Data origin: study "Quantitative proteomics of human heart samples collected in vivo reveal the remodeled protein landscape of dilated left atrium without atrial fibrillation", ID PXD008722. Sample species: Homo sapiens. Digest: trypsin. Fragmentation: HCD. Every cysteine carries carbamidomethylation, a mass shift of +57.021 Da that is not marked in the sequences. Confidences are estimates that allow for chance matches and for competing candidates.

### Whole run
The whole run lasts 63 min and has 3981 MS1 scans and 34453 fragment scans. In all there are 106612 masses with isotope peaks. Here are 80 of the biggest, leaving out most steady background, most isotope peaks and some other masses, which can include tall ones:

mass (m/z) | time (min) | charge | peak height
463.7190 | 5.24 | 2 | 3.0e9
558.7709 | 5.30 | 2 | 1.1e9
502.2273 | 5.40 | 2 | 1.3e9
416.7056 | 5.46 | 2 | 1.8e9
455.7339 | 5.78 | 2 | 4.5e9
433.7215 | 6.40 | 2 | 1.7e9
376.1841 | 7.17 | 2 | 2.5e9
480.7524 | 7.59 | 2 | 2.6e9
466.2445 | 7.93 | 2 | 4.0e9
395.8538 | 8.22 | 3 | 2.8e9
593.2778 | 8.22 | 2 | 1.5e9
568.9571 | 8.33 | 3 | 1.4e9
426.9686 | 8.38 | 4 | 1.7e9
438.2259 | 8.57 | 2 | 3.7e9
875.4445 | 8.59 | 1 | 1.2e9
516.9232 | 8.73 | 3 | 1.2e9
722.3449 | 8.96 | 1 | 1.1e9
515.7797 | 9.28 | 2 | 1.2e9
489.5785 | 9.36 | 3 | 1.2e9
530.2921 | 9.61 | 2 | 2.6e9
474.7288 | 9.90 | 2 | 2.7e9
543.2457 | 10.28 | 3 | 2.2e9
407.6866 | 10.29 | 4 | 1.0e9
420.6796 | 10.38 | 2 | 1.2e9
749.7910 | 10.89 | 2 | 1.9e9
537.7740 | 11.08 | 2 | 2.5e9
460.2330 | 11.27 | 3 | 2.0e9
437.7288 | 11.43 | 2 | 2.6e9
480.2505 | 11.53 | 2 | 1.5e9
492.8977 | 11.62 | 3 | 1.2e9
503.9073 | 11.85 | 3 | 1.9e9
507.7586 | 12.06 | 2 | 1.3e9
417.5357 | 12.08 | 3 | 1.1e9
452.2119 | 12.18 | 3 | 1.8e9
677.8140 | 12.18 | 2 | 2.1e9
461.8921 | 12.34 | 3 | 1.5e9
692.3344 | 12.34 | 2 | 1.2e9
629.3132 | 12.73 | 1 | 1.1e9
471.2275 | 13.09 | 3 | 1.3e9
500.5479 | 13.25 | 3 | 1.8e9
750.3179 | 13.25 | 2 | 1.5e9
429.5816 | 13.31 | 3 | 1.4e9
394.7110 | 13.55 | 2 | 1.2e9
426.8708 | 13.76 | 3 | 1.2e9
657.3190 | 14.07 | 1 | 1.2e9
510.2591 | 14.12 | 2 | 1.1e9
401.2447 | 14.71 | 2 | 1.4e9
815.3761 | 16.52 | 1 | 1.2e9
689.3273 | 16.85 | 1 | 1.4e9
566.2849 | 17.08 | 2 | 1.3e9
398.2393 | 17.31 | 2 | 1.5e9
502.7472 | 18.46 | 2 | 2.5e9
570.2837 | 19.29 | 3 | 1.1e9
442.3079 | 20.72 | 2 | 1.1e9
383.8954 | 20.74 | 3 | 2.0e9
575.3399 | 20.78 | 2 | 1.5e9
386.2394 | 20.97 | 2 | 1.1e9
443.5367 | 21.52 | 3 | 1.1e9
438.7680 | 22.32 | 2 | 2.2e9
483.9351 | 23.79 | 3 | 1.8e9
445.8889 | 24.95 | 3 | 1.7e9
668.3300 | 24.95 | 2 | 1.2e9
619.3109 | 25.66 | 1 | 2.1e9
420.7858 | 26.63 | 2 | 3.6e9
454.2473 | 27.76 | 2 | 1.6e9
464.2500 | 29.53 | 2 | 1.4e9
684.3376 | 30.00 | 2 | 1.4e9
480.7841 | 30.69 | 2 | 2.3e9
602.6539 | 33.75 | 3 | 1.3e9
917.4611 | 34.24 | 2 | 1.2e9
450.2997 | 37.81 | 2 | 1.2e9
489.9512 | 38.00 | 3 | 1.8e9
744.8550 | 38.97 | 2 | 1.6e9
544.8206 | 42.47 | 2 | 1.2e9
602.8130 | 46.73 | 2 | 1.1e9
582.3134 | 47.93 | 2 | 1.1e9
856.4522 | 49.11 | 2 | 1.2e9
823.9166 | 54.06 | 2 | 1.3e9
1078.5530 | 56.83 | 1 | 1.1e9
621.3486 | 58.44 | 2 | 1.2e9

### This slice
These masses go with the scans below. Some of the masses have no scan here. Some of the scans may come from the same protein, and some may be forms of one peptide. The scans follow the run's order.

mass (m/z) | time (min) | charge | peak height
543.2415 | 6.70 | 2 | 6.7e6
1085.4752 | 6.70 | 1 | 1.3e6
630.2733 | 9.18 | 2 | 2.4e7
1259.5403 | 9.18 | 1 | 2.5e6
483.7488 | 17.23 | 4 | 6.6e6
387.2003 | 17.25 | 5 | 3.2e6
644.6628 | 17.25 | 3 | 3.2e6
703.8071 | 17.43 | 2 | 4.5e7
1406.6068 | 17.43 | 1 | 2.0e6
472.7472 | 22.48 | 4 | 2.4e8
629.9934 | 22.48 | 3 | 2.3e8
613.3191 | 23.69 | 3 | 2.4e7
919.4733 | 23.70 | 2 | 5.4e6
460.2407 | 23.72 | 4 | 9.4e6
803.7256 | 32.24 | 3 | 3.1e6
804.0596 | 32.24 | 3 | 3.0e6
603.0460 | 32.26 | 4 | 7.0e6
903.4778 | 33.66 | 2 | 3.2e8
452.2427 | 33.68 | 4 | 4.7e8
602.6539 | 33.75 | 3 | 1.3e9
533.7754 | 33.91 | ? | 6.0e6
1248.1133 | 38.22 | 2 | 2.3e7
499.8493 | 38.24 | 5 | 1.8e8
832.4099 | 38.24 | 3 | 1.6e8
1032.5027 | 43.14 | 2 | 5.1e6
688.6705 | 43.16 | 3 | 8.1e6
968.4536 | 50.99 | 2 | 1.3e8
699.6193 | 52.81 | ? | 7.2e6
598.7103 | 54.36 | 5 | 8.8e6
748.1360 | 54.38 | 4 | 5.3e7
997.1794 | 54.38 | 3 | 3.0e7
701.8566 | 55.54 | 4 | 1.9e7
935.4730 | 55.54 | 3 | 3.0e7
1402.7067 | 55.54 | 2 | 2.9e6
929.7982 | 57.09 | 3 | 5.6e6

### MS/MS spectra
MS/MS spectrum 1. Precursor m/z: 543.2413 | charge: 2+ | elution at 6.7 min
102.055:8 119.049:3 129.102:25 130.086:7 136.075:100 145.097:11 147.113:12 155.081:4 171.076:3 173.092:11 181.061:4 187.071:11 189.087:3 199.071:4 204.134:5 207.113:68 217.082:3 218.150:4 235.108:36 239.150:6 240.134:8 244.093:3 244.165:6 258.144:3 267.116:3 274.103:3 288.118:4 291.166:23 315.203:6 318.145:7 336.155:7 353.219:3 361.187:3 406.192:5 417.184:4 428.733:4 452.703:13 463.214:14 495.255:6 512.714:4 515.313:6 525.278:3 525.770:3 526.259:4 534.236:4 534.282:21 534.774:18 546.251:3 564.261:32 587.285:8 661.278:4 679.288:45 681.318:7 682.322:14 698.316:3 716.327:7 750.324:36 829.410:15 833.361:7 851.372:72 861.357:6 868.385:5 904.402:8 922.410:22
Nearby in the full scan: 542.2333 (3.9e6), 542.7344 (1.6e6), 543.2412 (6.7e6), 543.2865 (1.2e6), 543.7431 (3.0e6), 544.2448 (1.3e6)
Top hit: YATADTGDSGK [secure]
Peak identities:
* 147.113 = y1
* 204.134 = y2
* 291.166 = y3
* 406.192 = y4
* 463.214 = y5
* 564.261 = y6
* 679.288 = y7
* 750.324 = y8
* 851.372 = y9
* 922.410 = y10
* 235.108 = b2
* 336.155 = b3
* 129.102 = y1-18
* 130.086 = y1-17
* 546.251 = y6-18
* 661.278 = y7-18
* 833.361 = y9-18
* 417.184 = y9-18(2+)
* 904.402 = y10-18
* 452.703 = y10-18(2+)
* 318.145 = b3-18
* 207.113 = a2
* 534.236 = parent-18(2+)
* 145.097 = AT-28 internal
* 155.081 = AT-18 internal
* 173.092 = AT internal
* 187.071 = AD internal
* 189.087 = DT-28 internal
* 199.071 = DT-18 internal
* 217.082 = DT internal
* 274.103 = DTG internal
* 288.118 = TAD internal
* 136.075 = imm Y

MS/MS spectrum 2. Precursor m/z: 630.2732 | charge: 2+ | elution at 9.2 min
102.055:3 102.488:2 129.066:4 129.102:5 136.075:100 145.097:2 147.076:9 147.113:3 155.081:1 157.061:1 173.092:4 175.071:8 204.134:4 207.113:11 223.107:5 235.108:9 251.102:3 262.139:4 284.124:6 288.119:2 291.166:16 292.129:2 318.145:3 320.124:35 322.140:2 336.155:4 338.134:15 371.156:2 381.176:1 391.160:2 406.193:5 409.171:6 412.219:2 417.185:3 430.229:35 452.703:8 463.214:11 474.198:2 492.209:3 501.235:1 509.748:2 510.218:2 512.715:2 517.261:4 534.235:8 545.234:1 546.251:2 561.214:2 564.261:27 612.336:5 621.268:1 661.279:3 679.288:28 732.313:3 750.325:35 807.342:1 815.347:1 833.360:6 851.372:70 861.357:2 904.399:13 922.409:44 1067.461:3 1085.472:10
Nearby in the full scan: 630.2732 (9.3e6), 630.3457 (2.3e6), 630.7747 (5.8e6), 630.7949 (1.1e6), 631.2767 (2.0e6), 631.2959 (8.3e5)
Relative to scan 1, the neutral mass is about 174.06 Da heavier. Recurring here: scan 1's y3, y4, y5, y6, y7, y8, y9 and y10. Moved by the same mass: that scan's b2 to 409.171 (b4 here), b3 to 510.218 (b5 here).
Top hit: SSYATADTGDSGK [secure]
Peak identities:
* 147.113 = y1
* 204.134 = y2
* 291.166 = y3
* 406.193 = y4
* 463.214 = y5
* 564.261 = y6
* 679.288 = y7
* 750.325 = y8
* 851.372 = y9
* 922.409 = y10
* 1085.472 = y11
* 175.071 = b2
* 338.134 = b3
* 409.171 = b4
* 510.218 = b5
* 129.102 = y1-18
* 546.251 = y6-18
* 661.279 = y7-18
* 732.313 = y8-18
* 833.360 = y9-18
* 417.185 = y9-18(2+)
* 904.399 = y10-18
* 452.703 = y10-18(2+)
* 1067.461 = y11-18
* 534.235 = y11-18(2+)
* 157.061 = b2-18
* 320.124 = b3-18
* 391.160 = b4-18
* 492.209 = b5-18
* 147.076 = a2
* 381.176 = a4
* 621.268 = parent-18(2+)
* 145.097 = AT-28 internal
* 155.081 = AT-18 internal
* 173.092 = AT internal
* 207.113 = YA-28 internal
* 223.107 = SY-28 internal
* 235.108 = YA internal
* 251.102 = SY internal
* 288.119 = TAD internal
* 318.145 = YAT-18 internal
* 322.140 = SYA internal
* 336.155 = YAT internal
* 136.075 = imm Y

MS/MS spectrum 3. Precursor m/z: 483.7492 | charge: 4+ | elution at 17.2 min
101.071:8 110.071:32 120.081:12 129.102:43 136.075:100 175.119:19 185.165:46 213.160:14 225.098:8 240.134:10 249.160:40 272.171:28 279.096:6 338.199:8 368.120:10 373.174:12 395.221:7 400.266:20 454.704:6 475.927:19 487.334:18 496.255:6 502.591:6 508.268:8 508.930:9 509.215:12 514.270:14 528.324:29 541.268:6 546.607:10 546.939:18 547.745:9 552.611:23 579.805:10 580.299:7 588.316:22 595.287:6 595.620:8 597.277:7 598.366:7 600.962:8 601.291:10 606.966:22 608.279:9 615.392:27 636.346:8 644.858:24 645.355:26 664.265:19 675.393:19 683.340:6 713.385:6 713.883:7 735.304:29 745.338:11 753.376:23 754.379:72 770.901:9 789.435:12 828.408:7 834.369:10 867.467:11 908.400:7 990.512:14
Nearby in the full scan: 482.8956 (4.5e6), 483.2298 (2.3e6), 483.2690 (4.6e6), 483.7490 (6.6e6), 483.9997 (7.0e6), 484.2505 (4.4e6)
Top hit: LYDN(+0.98)HLGKSNNFQKPR [probable]
Peak identities:
* 175.119 = y1
* 272.171 = y2
* 400.266 = y3
* 528.324 = y4
* 675.393 = y5
* 338.199 = y5(2+)
* 789.435 = y6
* 395.221 = y6(2+)
* 990.512 = y8
* 588.316 = y10(2+)
* 644.858 = y11(2+)
* 713.385 = y12(2+)
* 475.927 = y12(3+)
* 770.901 = y13(2+)
* 514.270 = y13(3+)
* 828.408 = y14(2+)
* 552.611 = y14(3+)
* 606.966 = y15(3+)
* 579.805 = y10-17(2+)
* 636.346 = y11-17(2+)
* 249.160 = a2
* 279.096 = YD internal
* 368.120 = DN(+0.98)H internal
* 101.071 = imm Q
* 110.071 = imm H
* 120.081 = imm F
* 136.075 = imm Y
* 645.355 = y11(2+) M+1
* 713.883 = y12(2+) M+1

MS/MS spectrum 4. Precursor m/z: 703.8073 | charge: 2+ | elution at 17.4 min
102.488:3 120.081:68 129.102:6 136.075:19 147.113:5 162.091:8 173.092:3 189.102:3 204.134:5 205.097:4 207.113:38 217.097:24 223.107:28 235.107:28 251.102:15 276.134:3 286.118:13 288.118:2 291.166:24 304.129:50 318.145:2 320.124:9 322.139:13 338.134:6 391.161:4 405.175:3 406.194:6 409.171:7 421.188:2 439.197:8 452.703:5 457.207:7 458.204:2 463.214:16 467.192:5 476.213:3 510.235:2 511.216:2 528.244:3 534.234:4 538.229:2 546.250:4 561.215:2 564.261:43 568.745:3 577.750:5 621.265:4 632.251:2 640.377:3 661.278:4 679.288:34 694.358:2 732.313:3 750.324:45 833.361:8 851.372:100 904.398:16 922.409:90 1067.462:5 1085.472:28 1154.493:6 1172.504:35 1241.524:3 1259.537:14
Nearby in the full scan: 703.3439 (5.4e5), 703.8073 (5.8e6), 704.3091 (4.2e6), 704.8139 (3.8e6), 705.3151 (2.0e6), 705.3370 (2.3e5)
Against scan 2, this peptide measures about 147.07 Da heavier. Shared peaks include scan 2's y4, y5, y6, y7, y8, y9, y10 and y11. Shifted by that mass: that scan's b2 to 322.139 (b3 here).
Top hit: FSSYATADTGDSGK [secure]
Peak identities:
* 147.113 = y1
* 204.134 = y2
* 291.166 = y3
* 406.194 = y4
* 463.214 = y5
* 564.261 = y6
* 679.288 = y7
* 750.324 = y8
* 851.372 = y9
* 922.409 = y10
* 1085.472 = y11
* 1172.504 = y12
* 1259.537 = y13
* 235.107 = b2
* 322.139 = b3
* 129.102 = y1-18
* 546.250 = y6-18
* 661.278 = y7-18
* 732.313 = y8-18
* 833.361 = y9-18
* 904.398 = y10-18
* 452.703 = y10-18(2+)
* 1067.462 = y11-18
* 534.234 = y11-18(2+)
* 1154.493 = y12-18
* 577.750 = y12-18(2+)
* 1241.524 = y13-18
* 621.265 = y13-18(2+)
* 217.097 = b2-18
* 304.129 = b3-18
* 467.192 = b4-18
* 538.229 = b5-18
* 207.113 = a2
* 173.092 = AT internal
* 223.107 = SY-28 internal
* 251.102 = SY internal
* 288.118 = TAD internal
* 320.124 = SSY-18 internal
* 338.134 = SSY internal
* 409.171 = SSYA internal
* 120.081 = imm F
* 136.075 = imm Y

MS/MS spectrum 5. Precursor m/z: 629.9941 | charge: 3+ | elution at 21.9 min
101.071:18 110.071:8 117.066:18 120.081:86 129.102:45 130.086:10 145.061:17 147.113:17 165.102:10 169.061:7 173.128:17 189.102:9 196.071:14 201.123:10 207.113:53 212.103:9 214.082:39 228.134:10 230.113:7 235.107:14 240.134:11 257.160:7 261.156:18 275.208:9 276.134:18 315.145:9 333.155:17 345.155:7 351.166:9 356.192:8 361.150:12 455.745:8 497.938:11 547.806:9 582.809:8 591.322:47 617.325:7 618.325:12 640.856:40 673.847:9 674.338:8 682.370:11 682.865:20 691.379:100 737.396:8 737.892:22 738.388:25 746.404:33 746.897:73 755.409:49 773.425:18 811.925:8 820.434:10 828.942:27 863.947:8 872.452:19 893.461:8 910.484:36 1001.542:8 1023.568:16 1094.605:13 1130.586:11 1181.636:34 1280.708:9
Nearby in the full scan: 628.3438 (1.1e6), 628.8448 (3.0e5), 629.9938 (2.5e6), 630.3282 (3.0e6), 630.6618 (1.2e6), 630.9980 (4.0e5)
Top hit: GSSFQTVSALHRENLNK [secure]
Peak identities:
* 147.113 = y1
* 261.156 = y2
* 617.325 = y5
* 773.425 = y6
* 910.484 = y7
* 455.745 = y7(2+)
* 1023.568 = y8
* 1094.605 = y9
* 547.806 = y9(2+)
* 1181.636 = y10
* 591.322 = y10(2+)
* 1280.708 = y11
* 640.856 = y11(2+)
* 691.379 = y12(2+)
* 755.409 = y13(2+)
* 828.942 = y14(2+)
* 872.452 = y15(2+)
* 145.061 = b2
* 129.102 = y1-18
* 130.086 = y1-17
* 893.461 = y7-17
* 582.809 = y10-17(2+)
* 682.370 = y12-18(2+)
* 682.865 = y12-17(2+)
* 746.404 = y13-18(2+)
* 746.897 = y13-17(2+)
* 820.434 = y14-17(2+)
* 863.947 = y15-17(2+)
* 214.082 = b3-18
* 361.150 = b4-18
* 117.066 = a2
* 173.128 = TV-28 internal
* 201.123 = TV internal
* 207.113 = SF-28 internal
* 212.103 = QT-18 internal
* 228.134 = NL internal
* 230.113 = QT internal
* 235.107 = SF internal
* 276.134 = FQ internal
* 101.071 = imm Q
* 110.071 = imm H
* 120.081 = imm F

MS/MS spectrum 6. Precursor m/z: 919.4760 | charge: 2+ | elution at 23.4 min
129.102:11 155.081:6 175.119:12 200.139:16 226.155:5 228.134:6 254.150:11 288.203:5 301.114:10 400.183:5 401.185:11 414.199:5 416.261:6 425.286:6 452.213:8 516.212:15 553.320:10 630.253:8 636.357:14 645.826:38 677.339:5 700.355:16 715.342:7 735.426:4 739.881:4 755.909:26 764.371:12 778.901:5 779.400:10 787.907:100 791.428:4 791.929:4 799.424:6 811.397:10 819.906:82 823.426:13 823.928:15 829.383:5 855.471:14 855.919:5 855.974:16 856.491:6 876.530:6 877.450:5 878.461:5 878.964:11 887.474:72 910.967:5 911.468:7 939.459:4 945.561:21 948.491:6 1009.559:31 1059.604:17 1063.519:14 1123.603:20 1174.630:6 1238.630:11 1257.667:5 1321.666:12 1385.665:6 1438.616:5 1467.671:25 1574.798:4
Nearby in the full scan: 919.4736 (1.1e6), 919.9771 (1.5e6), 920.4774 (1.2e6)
Top hit: KAPGVM(+15.99)DNPLVM(+15.99)HQLR [secure]
Peak identities:
* 175.119 = y1
* 288.203 = y2
* 416.261 = y3
* 553.320 = y4
* 700.355 = y5
* 799.424 = y6
* 1009.559 = y8
* 1123.603 = y9
* 1238.630 = y10
* 1385.665 = y11
* 819.906 = y14(2+)
* 200.139 = b2
* 715.342 = b7
* 829.383 = b8
* 636.357 = y5-64
* 735.426 = y6-64
* 945.561 = y8-64
* 1059.604 = y9-64
* 1174.630 = y10-64
* 1321.666 = y11-64
* 787.907 = y14-64(2+)
* 811.397 = y14-17(2+)
* 887.474 = parent-64(2+)
* 910.967 = parent-17(2+)
* 254.150 = PGV internal
* 401.185 = PGVM(+15.99) internal
* 516.212 = PGVM(+15.99)D internal
* 630.253 = PGVM(+15.99)DN internal
* 911.468 = parent-17(2+) M+1

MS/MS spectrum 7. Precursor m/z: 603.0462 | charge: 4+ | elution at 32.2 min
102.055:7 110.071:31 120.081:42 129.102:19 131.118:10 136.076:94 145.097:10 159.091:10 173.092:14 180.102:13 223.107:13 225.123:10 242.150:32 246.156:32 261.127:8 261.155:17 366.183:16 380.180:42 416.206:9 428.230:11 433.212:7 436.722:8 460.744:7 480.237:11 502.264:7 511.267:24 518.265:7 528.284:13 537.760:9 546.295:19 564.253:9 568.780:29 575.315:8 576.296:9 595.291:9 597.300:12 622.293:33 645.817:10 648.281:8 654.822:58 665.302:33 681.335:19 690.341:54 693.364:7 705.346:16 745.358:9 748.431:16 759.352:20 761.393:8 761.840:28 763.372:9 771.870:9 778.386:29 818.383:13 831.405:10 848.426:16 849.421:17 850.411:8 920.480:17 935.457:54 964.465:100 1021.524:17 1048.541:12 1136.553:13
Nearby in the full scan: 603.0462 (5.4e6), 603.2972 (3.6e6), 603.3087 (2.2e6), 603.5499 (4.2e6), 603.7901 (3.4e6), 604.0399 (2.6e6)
Top hit: LM(+15.99)ATLFSSYATADTGDSGKSKGGK [secure]
Peak identities:
* 261.155 = y3
* 748.431 = y8
* 920.480 = y10
* 460.744 = y10(2+)
* 1021.524 = y11
* 511.267 = y11(2+)
* 1136.553 = y12
* 568.780 = y12(2+)
* 654.822 = y14(2+)
* 690.341 = y15(2+)
* 771.870 = y16(2+)
* 261.127 = b2
* 433.212 = b4
* 546.295 = b5
* 693.364 = b6
* 129.102 = y1-18
* 502.264 = y11-18(2+)
* 595.291 = y13-18(2+)
* 645.817 = y14-18(2+)
* 681.335 = y15-18(2+)
* 528.284 = b5-18
* 849.421 = b8-18
* 145.097 = AT-28 internal
* 173.092 = AT internal
* 120.081 = imm F
* 136.076 = imm Y

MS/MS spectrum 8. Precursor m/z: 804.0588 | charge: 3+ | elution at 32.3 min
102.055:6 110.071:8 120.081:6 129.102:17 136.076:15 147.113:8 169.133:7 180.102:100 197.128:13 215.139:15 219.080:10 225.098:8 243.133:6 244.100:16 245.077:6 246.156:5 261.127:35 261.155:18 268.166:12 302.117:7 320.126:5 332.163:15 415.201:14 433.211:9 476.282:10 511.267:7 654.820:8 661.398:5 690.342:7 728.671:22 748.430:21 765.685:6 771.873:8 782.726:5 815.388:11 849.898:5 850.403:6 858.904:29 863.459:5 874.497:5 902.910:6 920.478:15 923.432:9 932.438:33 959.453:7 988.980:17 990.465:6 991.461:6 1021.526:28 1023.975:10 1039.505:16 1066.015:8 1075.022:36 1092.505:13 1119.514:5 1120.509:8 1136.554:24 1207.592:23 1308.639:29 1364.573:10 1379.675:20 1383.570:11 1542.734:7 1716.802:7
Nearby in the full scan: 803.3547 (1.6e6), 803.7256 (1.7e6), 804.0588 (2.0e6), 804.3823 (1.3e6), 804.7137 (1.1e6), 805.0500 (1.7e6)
Top hit: LM(+15.99)ATLFSSYATADTGDSGKSKGGK selected as M+1 [secure]
Peak identities:
* 147.113 = y1
* 261.155 = y3
* 476.282 = y5
* 661.398 = y7
* 748.430 = y8
* 863.459 = y9
* 920.478 = y10
* 1021.526 = y11
* 511.267 = y11(2+)
* 1136.554 = y12
* 1207.592 = y13
* 1308.639 = y14
* 654.820 = y14(2+)
* 1379.675 = y15
* 690.342 = y15(2+)
* 1542.734 = y16
* 771.873 = y16(2+)
* 815.388 = y17(2+)
* 1716.802 = y18
* 858.904 = y18(2+)
* 932.438 = y19(2+)
* 988.980 = y20(2+)
* 1039.505 = y21(2+)
* 261.127 = b2
* 332.163 = b3
* 433.211 = b4
* 129.102 = y1-18
* 849.898 = y18-18(2+)
* 923.432 = y19-18(2+)
* 197.128 = b2-64
* 268.166 = b3-64
* 415.201 = b4-18
* 215.139 = TL internal
* 219.080 = M(+15.99)A internal
* 302.117 = M(+15.99)AT-18 internal
* 320.126 = M(+15.99)AT internal
* 120.081 = imm F
* 136.076 = imm Y
* 850.403 = y18-18(2+) M+1

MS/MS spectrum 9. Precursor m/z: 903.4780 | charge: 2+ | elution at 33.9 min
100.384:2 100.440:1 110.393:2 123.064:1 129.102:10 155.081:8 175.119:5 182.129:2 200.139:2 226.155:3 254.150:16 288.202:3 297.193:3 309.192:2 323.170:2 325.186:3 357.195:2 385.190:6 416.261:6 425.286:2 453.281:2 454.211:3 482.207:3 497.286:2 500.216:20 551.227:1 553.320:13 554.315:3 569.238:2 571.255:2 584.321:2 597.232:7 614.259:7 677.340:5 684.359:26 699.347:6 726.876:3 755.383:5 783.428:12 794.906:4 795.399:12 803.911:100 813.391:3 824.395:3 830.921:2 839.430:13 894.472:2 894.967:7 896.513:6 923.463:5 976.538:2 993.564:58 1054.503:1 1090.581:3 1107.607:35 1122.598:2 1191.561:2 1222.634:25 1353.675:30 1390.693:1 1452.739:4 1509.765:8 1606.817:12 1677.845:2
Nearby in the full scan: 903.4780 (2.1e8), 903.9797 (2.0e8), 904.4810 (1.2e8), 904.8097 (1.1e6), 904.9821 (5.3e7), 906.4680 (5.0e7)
Compared with scan 6, the neutral mass is about 32.00 Da lighter. The peaks in common include that scan's b2, y1, y2, y3 and y4. Shifted by that mass, divided by the ion's charge: that scan's y11 to 1353.675, y14(2+) to 803.911.
Top hit: KAPGVMDNPLVMHQLR [secure]
Peak identities:
* 175.119 = y1
* 288.202 = y2
* 416.261 = y3
* 553.320 = y4
* 684.359 = y5
* 783.428 = y6
* 896.513 = y7
* 993.564 = y8
* 497.286 = y8(2+)
* 1107.607 = y9
* 1222.634 = y10
* 1353.675 = y11
* 677.340 = y11(2+)
* 1452.739 = y12
* 726.876 = y12(2+)
* 1509.765 = y13
* 755.383 = y13(2+)
* 1606.817 = y14
* 803.911 = y14(2+)
* 1677.845 = y15
* 839.430 = y15(2+)
* 200.139 = b2
* 297.193 = b3
* 453.281 = b5
* 584.321 = b6
* 699.347 = b7
* 813.391 = b8
* 1122.598 = b11
* 1390.693 = b13
* 976.538 = y8-17
* 1090.581 = y9-17
* 794.906 = y14-18(2+)
* 795.399 = y14-17(2+)
* 830.921 = y15-17(2+)
* 182.129 = b2-18
* 425.286 = a5
* 894.472 = parent-18(2+)
* 894.967 = parent-17(2+)
* 155.081 = PG internal
* 254.150 = PGV internal
* 325.186 = NPL internal
* 385.190 = PGVM internal
* 500.216 = PGVMD internal
* 614.259 = PGVMDN internal

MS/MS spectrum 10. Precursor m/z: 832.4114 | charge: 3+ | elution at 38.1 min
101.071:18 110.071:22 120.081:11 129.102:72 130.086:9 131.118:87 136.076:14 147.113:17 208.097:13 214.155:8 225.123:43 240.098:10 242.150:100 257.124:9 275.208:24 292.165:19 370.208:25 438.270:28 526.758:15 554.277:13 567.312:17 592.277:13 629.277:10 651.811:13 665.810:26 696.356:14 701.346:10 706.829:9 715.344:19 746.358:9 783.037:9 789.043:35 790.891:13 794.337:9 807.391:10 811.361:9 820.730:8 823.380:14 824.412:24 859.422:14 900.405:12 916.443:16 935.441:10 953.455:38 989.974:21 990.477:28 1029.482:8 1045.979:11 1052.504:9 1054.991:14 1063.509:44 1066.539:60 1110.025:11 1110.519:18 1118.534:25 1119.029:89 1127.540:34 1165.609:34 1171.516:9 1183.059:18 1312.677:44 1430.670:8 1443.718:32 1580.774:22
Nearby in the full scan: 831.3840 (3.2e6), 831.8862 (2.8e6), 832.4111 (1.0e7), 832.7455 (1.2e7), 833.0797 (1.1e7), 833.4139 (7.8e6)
Top hit: LQQFFNHHMFVLEQEEYKK [secure]
Peak identities:
* 147.113 = y1
* 275.208 = y2
* 438.270 = y3
* 567.312 = y4
* 696.356 = y5
* 824.412 = y6
* 953.455 = y7
* 1066.539 = y8
* 1165.609 = y9
* 1312.677 = y10
* 1443.718 = y11
* 1580.774 = y12
* 790.891 = y12(2+)
* 859.422 = y13(2+)
* 916.443 = y14(2+)
* 989.974 = y15(2+)
* 1063.509 = y16(2+)
* 1127.540 = y17(2+)
* 242.150 = b2
* 370.208 = b3
* 1052.504 = b8
* 526.758 = b8(2+)
* 592.277 = b9(2+)
* 665.810 = b10(2+)
* 715.344 = b11(2+)
* 1029.482 = b16(2+)
* 129.102 = y1-18
* 130.086 = y1-17
* 807.391 = y6-17
* 935.441 = y7-18
* 1054.991 = y16-17(2+)
* 1118.534 = y17-18(2+)
* 1119.029 = y17-17(2+)
* 1183.059 = y18-17(2+)
* 225.123 = b2-17
* 706.829 = b11-17(2+)
* 214.155 = a2
* 257.124 = QQ internal
* 292.165 = YK internal
* 101.071 = imm Q
* 110.071 = imm H
* 120.081 = imm F
* 136.076 = imm Y
* 990.477 = y15(2+) M+1

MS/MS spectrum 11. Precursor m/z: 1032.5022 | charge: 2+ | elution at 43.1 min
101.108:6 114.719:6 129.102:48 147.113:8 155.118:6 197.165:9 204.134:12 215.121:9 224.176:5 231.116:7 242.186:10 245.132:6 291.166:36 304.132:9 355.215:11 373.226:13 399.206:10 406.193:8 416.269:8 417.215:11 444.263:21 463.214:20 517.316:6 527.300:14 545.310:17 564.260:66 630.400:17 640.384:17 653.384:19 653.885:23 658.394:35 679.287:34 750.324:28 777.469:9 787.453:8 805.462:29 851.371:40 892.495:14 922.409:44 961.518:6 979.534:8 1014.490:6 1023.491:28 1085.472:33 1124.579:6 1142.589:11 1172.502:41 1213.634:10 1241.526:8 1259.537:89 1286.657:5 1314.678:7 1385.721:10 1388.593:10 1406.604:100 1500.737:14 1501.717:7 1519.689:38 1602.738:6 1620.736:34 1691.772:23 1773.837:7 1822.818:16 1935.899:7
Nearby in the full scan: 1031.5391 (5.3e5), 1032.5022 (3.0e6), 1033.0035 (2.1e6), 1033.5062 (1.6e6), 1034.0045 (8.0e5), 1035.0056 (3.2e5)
Relative to scan 4, this peptide measures about 657.39 Da heavier. Recurring here: scan 4's y6, y7, y8, y9, y10, y11, y12 and y13. Shifted by that mass: scan 4's b2 to 892.495 (b8 here), b3 to 979.534 (b9 here).
Top hit: KLMATLFSSYATADTGDSGK [secure]
Peak identities:
* 147.113 = y1
* 204.134 = y2
* 291.166 = y3
* 406.193 = y4
* 463.214 = y5
* 564.260 = y6
* 679.287 = y7
* 750.324 = y8
* 851.371 = y9
* 922.409 = y10
* 1085.472 = y11
* 1172.502 = y12
* 1259.537 = y13
* 1406.604 = y14
* 1519.689 = y15
* 1620.736 = y16
* 1691.772 = y17
* 1822.818 = y18
* 1935.899 = y19
* 242.186 = b2
* 373.226 = b3
* 444.263 = b4
* 545.310 = b5
* 658.394 = b6
* 805.462 = b7
* 892.495 = b8
* 979.534 = b9
* 1142.589 = b10
* 1213.634 = b11
* 1314.678 = b12
* 1385.721 = b13
* 1500.737 = b14
* 1773.837 = b17
* 129.102 = y1-18
* 1241.526 = y13-18
* 1388.593 = y14-18
* 1602.738 = y16-18
* 224.176 = b2-18
* 355.215 = b3-18
* 527.300 = b5-18
* 640.384 = b6-18
* 787.453 = b7-18
* 961.518 = b9-18
* 1124.579 = b10-18
* 101.108 = a1
* 416.269 = a4
* 517.316 = a5
* 630.400 = a6
* 777.469 = a7
* 1023.491 = parent-18(2+)
* 245.132 = LM internal
* 304.132 = MAT internal
* 417.215 = LMAT internal

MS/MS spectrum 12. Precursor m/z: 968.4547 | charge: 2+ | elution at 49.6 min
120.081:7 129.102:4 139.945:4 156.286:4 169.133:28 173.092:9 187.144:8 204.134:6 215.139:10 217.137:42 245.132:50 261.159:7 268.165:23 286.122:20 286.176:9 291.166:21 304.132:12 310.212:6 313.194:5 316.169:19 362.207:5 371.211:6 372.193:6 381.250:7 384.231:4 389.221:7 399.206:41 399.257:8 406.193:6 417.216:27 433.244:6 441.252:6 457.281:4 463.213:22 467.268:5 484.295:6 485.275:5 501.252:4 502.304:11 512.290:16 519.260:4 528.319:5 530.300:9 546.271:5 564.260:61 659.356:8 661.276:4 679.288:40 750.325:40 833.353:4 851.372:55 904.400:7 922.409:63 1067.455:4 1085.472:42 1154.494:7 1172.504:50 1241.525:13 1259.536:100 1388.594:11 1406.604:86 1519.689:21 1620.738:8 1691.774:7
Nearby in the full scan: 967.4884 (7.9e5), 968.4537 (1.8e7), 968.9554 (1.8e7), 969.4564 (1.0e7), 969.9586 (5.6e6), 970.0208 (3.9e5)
Relative to scan 11, the neutral mass is about 128.09 Da lighter. The peaks in common include that scan's y10, y11, y12, y13, y14, y15, y16 and y17. Moved by the same mass: scan 11's b3 to 245.132 (b2 here), b4 to 316.169 (b3 here), b5 to 417.216 (b4 here), b6 to 530.300 (b5 here).
Top hit: LMATLFSSYATADTGDSGK [secure]
Peak identities:
* 204.134 = y2
* 291.166 = y3
* 406.193 = y4
* 463.213 = y5
* 564.260 = y6
* 679.288 = y7
* 750.325 = y8
* 851.372 = y9
* 922.409 = y10
* 1085.472 = y11
* 1172.504 = y12
* 1259.536 = y13
* 1406.604 = y14
* 1519.689 = y15
* 1620.738 = y16
* 1691.774 = y17
* 245.132 = b2
* 316.169 = b3
* 417.216 = b4
* 530.300 = b5
* 129.102 = y1-18
* 661.276 = y7-18
* 904.400 = y10-18
* 1067.455 = y11-18
* 1154.494 = y12-18
* 1241.525 = y13-18
* 1388.594 = y14-18
* 399.206 = b4-18
* 512.290 = b5-18
* 659.356 = b6-18
* 217.137 = a2
* 389.221 = a4
* 502.304 = a5
* 173.092 = AT internal
* 187.144 = TL-28 internal
* 215.139 = TL internal
* 261.159 = LF internal
* 268.165 = ATL-18 internal
* 286.122 = MAT-18 internal
* 286.176 = ATL internal
* 304.132 = MAT internal
* 362.207 = TLF internal
* 433.244 = ATLF internal
* 120.081 = imm F

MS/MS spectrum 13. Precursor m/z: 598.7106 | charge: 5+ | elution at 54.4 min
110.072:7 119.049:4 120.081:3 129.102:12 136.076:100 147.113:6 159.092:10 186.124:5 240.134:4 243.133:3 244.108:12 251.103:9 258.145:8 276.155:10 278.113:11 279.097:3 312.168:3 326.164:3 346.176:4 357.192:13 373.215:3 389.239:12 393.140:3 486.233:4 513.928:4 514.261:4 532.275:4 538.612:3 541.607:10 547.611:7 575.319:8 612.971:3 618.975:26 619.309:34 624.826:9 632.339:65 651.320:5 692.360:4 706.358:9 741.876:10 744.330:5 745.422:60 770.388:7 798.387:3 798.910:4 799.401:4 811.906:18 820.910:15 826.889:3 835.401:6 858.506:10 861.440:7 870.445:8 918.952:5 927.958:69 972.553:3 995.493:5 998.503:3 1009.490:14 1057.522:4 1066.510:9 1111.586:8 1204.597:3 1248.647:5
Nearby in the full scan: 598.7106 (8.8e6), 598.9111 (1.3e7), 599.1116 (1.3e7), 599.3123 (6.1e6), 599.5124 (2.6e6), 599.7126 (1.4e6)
Top hit: GKQEAHFSLIHYAGTVDYNILGWLEK [secure]
Peak identities:
* 147.113 = y1
* 276.155 = y2
* 389.239 = y3
* 575.319 = y4
* 632.339 = y5
* 745.422 = y6
* 373.215 = y6(2+)
* 858.506 = y7
* 972.553 = y8
* 186.124 = b2
* 514.261 = b5
* 651.320 = b6
* 326.164 = b6(2+)
* 798.387 = b7
* 998.503 = b9
* 1111.586 = b10
* 1248.647 = b11
* 624.826 = b11(2+)
* 706.358 = b12(2+)
* 741.876 = b13(2+)
* 770.388 = b14(2+)
* 513.928 = b14(3+)
* 820.910 = b15(2+)
* 547.611 = b15(3+)
* 870.445 = b16(2+)
* 927.958 = b17(2+)
* 618.975 = b17(3+)
* 1009.490 = b18(2+)
* 1066.510 = b19(2+)
* 129.102 = y1-18
* 258.145 = y2-18
* 811.906 = b15-18(2+)
* 861.440 = b16-18(2+)
* 918.952 = b17-18(2+)
* 243.133 = LE internal
* 244.108 = GW internal
* 251.103 = DY-28 internal
* 278.113 = YN internal
* 279.097 = DY internal
* 357.192 = LGW internal
* 393.140 = DYN internal
* 486.233 = GWLE internal
* 110.072 = imm H
* 120.081 = imm F
* 136.076 = imm Y
* 159.092 = imm W
* 619.309 = b17(3+) M+1

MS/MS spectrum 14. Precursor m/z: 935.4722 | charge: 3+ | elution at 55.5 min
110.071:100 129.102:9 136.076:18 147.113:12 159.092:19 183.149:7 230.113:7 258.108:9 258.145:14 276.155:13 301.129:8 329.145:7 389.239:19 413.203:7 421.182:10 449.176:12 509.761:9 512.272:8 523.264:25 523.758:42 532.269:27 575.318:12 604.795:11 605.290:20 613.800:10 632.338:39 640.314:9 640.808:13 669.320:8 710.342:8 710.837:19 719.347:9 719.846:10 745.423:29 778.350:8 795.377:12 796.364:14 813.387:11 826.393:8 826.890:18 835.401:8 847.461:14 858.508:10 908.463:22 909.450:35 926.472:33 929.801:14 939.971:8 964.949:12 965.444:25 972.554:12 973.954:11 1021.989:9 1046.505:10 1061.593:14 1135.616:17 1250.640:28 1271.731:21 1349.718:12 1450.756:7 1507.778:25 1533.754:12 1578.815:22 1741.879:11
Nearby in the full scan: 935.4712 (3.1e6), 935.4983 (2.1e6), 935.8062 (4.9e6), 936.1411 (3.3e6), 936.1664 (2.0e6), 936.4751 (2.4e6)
Against scan 13, this peptide measures about 185.12 Da lighter. The peaks in common include scan 13's y1, y2, y3, y4, y5, y6, y7 and y8. Shifted by that mass, divided by the ion's charge: scan 13's b5 to 329.145 (b3 here), b9 to 813.387 (b7 here), b10 to 926.472 (b8 here), b11(2+) to 532.269 (b9(2+) here), b12(2+) to 613.800 (b10(2+) here).
Top hit: QEAHFSLIHYAGTVDYNILGWLEK [secure]
Peak identities:
* 147.113 = y1
* 276.155 = y2
* 389.239 = y3
* 575.318 = y4
* 632.338 = y5
* 745.423 = y6
* 858.508 = y7
* 972.554 = y8
* 1135.616 = y9
* 1250.640 = y10
* 1349.718 = y11
* 1450.756 = y12
* 1507.778 = y13
* 1578.815 = y14
* 1741.879 = y15
* 939.971 = y16(2+)
* 258.108 = b2
* 329.145 = b3
* 813.387 = b7
* 926.472 = b8
* 532.269 = b9(2+)
* 613.800 = b10(2+)
* 835.401 = b15(2+)
* 973.954 = b17(2+)
* 129.102 = y1-18
* 258.145 = y2-18
* 449.176 = b4-17
* 795.377 = b7-18
* 796.364 = b7-17
* 908.463 = b8-18
* 909.450 = b8-17
* 1046.505 = b9-17
* 523.264 = b9-18(2+)
* 523.758 = b9-17(2+)
* 604.795 = b10-18(2+)
* 605.290 = b10-17(2+)
* 640.314 = b11-18(2+)
* 640.808 = b11-17(2+)
* 669.320 = b12-17(2+)
* 719.347 = b13-18(2+)
* 719.846 = b13-17(2+)
* 826.393 = b15-18(2+)
* 826.890 = b15-17(2+)
* 964.949 = b17-18(2+)
* 965.444 = b17-17(2+)
* 1021.989 = b18-17(2+)
* 230.113 = a2
* 929.801 = parent-17(3+)
* 301.129 = HY internal
* 110.071 = imm H
* 136.076 = imm Y
* 159.092 = imm W

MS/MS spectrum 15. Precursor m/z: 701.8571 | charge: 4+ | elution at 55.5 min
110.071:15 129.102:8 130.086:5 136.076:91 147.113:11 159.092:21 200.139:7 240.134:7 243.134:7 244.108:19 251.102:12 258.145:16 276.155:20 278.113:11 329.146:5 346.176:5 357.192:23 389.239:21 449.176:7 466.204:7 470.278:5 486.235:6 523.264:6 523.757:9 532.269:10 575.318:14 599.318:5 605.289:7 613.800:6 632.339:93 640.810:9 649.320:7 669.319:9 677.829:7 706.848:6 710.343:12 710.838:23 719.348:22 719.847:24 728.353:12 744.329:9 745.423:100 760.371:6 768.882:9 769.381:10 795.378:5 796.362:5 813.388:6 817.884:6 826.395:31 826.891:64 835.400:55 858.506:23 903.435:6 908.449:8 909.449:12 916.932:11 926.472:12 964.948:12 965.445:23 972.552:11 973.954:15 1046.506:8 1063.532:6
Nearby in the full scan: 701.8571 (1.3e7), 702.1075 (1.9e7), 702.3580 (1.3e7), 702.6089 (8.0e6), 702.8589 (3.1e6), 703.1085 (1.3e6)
Same neutral mass as scan 14, in a different charge state and at about the same time. Recurring here: that scan's y1, y2, y3, y4, y5, y6, y7 and y8.
Top hit: QEAHFSLIHYAGTVDYNILGWLEK [secure]
Peak identities:
* 147.113 = y1
* 276.155 = y2
* 389.239 = y3
* 575.318 = y4
* 632.339 = y5
* 745.423 = y6
* 858.506 = y7
* 972.552 = y8
* 329.146 = b3
* 466.204 = b4
* 813.388 = b7
* 926.472 = b8
* 1063.532 = b9
* 532.269 = b9(2+)
* 613.800 = b10(2+)
* 649.320 = b11(2+)
* 677.829 = b12(2+)
* 728.353 = b13(2+)
* 835.400 = b15(2+)
* 916.932 = b16(2+)
* 973.954 = b17(2+)
* 129.102 = y1-18
* 130.086 = y1-17
* 258.145 = y2-18
* 449.176 = b4-17
* 795.378 = b7-18
* 796.362 = b7-17
* 909.449 = b8-17
* 1046.506 = b9-17
* 523.264 = b9-18(2+)
* 523.757 = b9-17(2+)
* 605.289 = b10-17(2+)
* 640.810 = b11-17(2+)
* 669.319 = b12-17(2+)
* 719.348 = b13-18(2+)
* 719.847 = b13-17(2+)
* 768.882 = b14-18(2+)
* 769.381 = b14-17(2+)
* 826.395 = b15-18(2+)
* 826.891 = b15-17(2+)
* 964.948 = b17-18(2+)
* 965.445 = b17-17(2+)
* 243.134 = LE internal
* 244.108 = GW internal
* 278.113 = YN internal
* 357.192 = LGW internal
* 470.278 = ILGW internal
* 486.235 = GWLE internal
* 110.071 = imm H
* 136.076 = imm Y
* 159.092 = imm W

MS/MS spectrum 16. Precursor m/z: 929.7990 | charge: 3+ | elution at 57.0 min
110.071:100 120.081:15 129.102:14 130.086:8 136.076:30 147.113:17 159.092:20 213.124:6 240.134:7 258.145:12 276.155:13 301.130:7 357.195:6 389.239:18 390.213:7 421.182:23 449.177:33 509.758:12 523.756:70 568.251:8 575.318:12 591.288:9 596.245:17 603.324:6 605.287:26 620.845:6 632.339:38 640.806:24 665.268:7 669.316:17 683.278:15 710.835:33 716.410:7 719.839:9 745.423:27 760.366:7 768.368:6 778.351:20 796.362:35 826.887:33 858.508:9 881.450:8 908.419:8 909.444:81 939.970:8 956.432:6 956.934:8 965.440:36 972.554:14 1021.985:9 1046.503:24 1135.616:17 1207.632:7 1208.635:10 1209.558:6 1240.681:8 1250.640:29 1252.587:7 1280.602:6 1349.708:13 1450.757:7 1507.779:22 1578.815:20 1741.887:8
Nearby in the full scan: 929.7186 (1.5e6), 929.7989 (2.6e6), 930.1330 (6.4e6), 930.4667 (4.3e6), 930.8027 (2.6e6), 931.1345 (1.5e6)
Against scan 14, the neutral mass is about 17.02 Da lighter. Recurring here: scan 14's y9, y10, y11, y12, y13, y14, y15 and y16(2+). Moved by the same mass, divided by the ion's charge: scan 14's b7 to 796.362, b8 to 909.444, b9(2+) to 523.756, b10(2+) to 605.287, b15(2+) to 826.887.
Top hit: (-17.03)-QEAHFSLIHYAGTVDYNILGWLEK [secure]
Peak identities:
* 147.113 = y1
* 276.155 = y2
* 389.239 = y3
* 575.318 = y4
* 632.339 = y5
* 745.423 = y6
* 858.508 = y7
* 972.554 = y8
* 1135.616 = y9
* 1250.640 = y10
* 1349.708 = y11
* 1450.757 = y12
* 1507.779 = y13
* 1578.815 = y14
* 1741.887 = y15
* 939.970 = y16(2+)
* 449.177 = b4
* 596.245 = b5
* 683.278 = b6
* 796.362 = b7
* 909.444 = b8
* 1046.503 = b9
* 523.756 = b9(2+)
* 1209.558 = b10
* 605.287 = b10(2+)
* 1280.602 = b11
* 640.806 = b11(2+)
* 669.316 = b12(2+)
* 719.839 = b13(2+)
* 826.887 = b15(2+)
* 908.419 = b16(2+)
* 965.440 = b17(2+)
* 1021.985 = b18(2+)
* 129.102 = y1-18
* 130.086 = y1-17
* 258.145 = y2-18
* 665.268 = b6-18
* 778.351 = b7-18
* 710.835 = b13-18(2+)
* 760.366 = b14-18(2+)
* 956.432 = b17-18(2+)
* 956.934 = b17-17(2+)
* 421.182 = a4
* 568.251 = a5
* 768.368 = a7
* 881.450 = a8
* 301.130 = HY internal
* 110.071 = imm H
* 120.081 = imm F
* 136.076 = imm Y
* 159.092 = imm W

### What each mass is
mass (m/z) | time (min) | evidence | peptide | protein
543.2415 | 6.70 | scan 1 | YATADTGDSGK | MYH6
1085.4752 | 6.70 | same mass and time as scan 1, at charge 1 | YATADTGDSGK | MYH6
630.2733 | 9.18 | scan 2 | SSYATADTGDSGK | MYH6
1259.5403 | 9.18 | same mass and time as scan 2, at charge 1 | SSYATADTGDSGK | MYH6
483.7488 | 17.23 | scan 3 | LYDN(+0.98)HLGKSNNFQKPR | MYH6
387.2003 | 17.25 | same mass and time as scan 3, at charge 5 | LYDN(+0.98)HLGKSNNFQKPR | MYH6
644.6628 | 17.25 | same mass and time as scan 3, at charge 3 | LYDN(+0.98)HLGKSNNFQKPR | MYH6
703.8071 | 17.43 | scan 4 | FSSYATADTGDSGK | MYH6
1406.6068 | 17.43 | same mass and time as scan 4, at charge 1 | FSSYATADTGDSGK | MYH6
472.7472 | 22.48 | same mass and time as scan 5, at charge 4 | GSSFQTVSALHRENLNK | MYH6 (or a close relative)
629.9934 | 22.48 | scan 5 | GSSFQTVSALHRENLNK | MYH6 (or a close relative)
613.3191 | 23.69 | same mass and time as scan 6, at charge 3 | KAPGVM(+15.99)DNPLVM(+15.99)HQLR | MYH6
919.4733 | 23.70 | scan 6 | KAPGVM(+15.99)DNPLVM(+15.99)HQLR | MYH6
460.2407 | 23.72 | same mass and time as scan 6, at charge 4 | KAPGVM(+15.99)DNPLVM(+15.99)HQLR | MYH6
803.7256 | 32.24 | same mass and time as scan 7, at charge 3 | LM(+15.99)ATLFSSYATADTGDSGKSKGGK | MYH6
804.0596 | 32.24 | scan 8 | LM(+15.99)ATLFSSYATADTGDSGKSKGGK selected as M+1 | MYH6
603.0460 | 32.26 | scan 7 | LM(+15.99)ATLFSSYATADTGDSGKSKGGK | MYH6
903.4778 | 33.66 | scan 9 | KAPGVMDNPLVMHQLR | MYH6
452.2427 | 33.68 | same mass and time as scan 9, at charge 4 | KAPGVMDNPLVMHQLR | MYH6
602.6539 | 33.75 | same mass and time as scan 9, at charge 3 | KAPGVMDNPLVMHQLR | MYH6
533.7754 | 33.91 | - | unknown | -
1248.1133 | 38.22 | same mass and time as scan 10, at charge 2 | LQQFFNHHMFVLEQEEYKK | MYH6 (or a close relative)
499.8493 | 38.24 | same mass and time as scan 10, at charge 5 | LQQFFNHHMFVLEQEEYKK | MYH6 (or a close relative)
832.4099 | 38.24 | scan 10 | LQQFFNHHMFVLEQEEYKK | MYH6 (or a close relative)
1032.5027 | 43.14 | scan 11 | KLMATLFSSYATADTGDSGK | MYH6
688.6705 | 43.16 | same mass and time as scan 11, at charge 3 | KLMATLFSSYATADTGDSGK | MYH6
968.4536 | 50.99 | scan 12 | LMATLFSSYATADTGDSGK | MYH6
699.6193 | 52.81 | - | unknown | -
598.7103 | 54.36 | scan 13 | GKQEAHFSLIHYAGTVDYNILGWLEK | MYH6
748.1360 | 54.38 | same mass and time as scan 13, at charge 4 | GKQEAHFSLIHYAGTVDYNILGWLEK | MYH6
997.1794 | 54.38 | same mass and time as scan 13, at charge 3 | GKQEAHFSLIHYAGTVDYNILGWLEK | MYH6
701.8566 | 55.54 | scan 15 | QEAHFSLIHYAGTVDYNILGWLEK | MYH6
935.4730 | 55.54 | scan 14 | QEAHFSLIHYAGTVDYNILGWLEK | MYH6
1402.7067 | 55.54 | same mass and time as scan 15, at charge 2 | QEAHFSLIHYAGTVDYNILGWLEK | MYH6
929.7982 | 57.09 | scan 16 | (-17.03)-QEAHFSLIHYAGTVDYNILGWLEK | MYH6

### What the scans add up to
- Scans 1, 2, 3, 4, 5, 6, 7, 8, 9, 10, 11, 12, 13, 14, 15 and 16: 12 peptides of Myosin-6 (MYH6, P13533). These scans cover residues 486-504, 553-568, 572-597, 616-640, 643-659 and 681-696 of its 1939 residues. 2 of the peptides could also come from a close relative.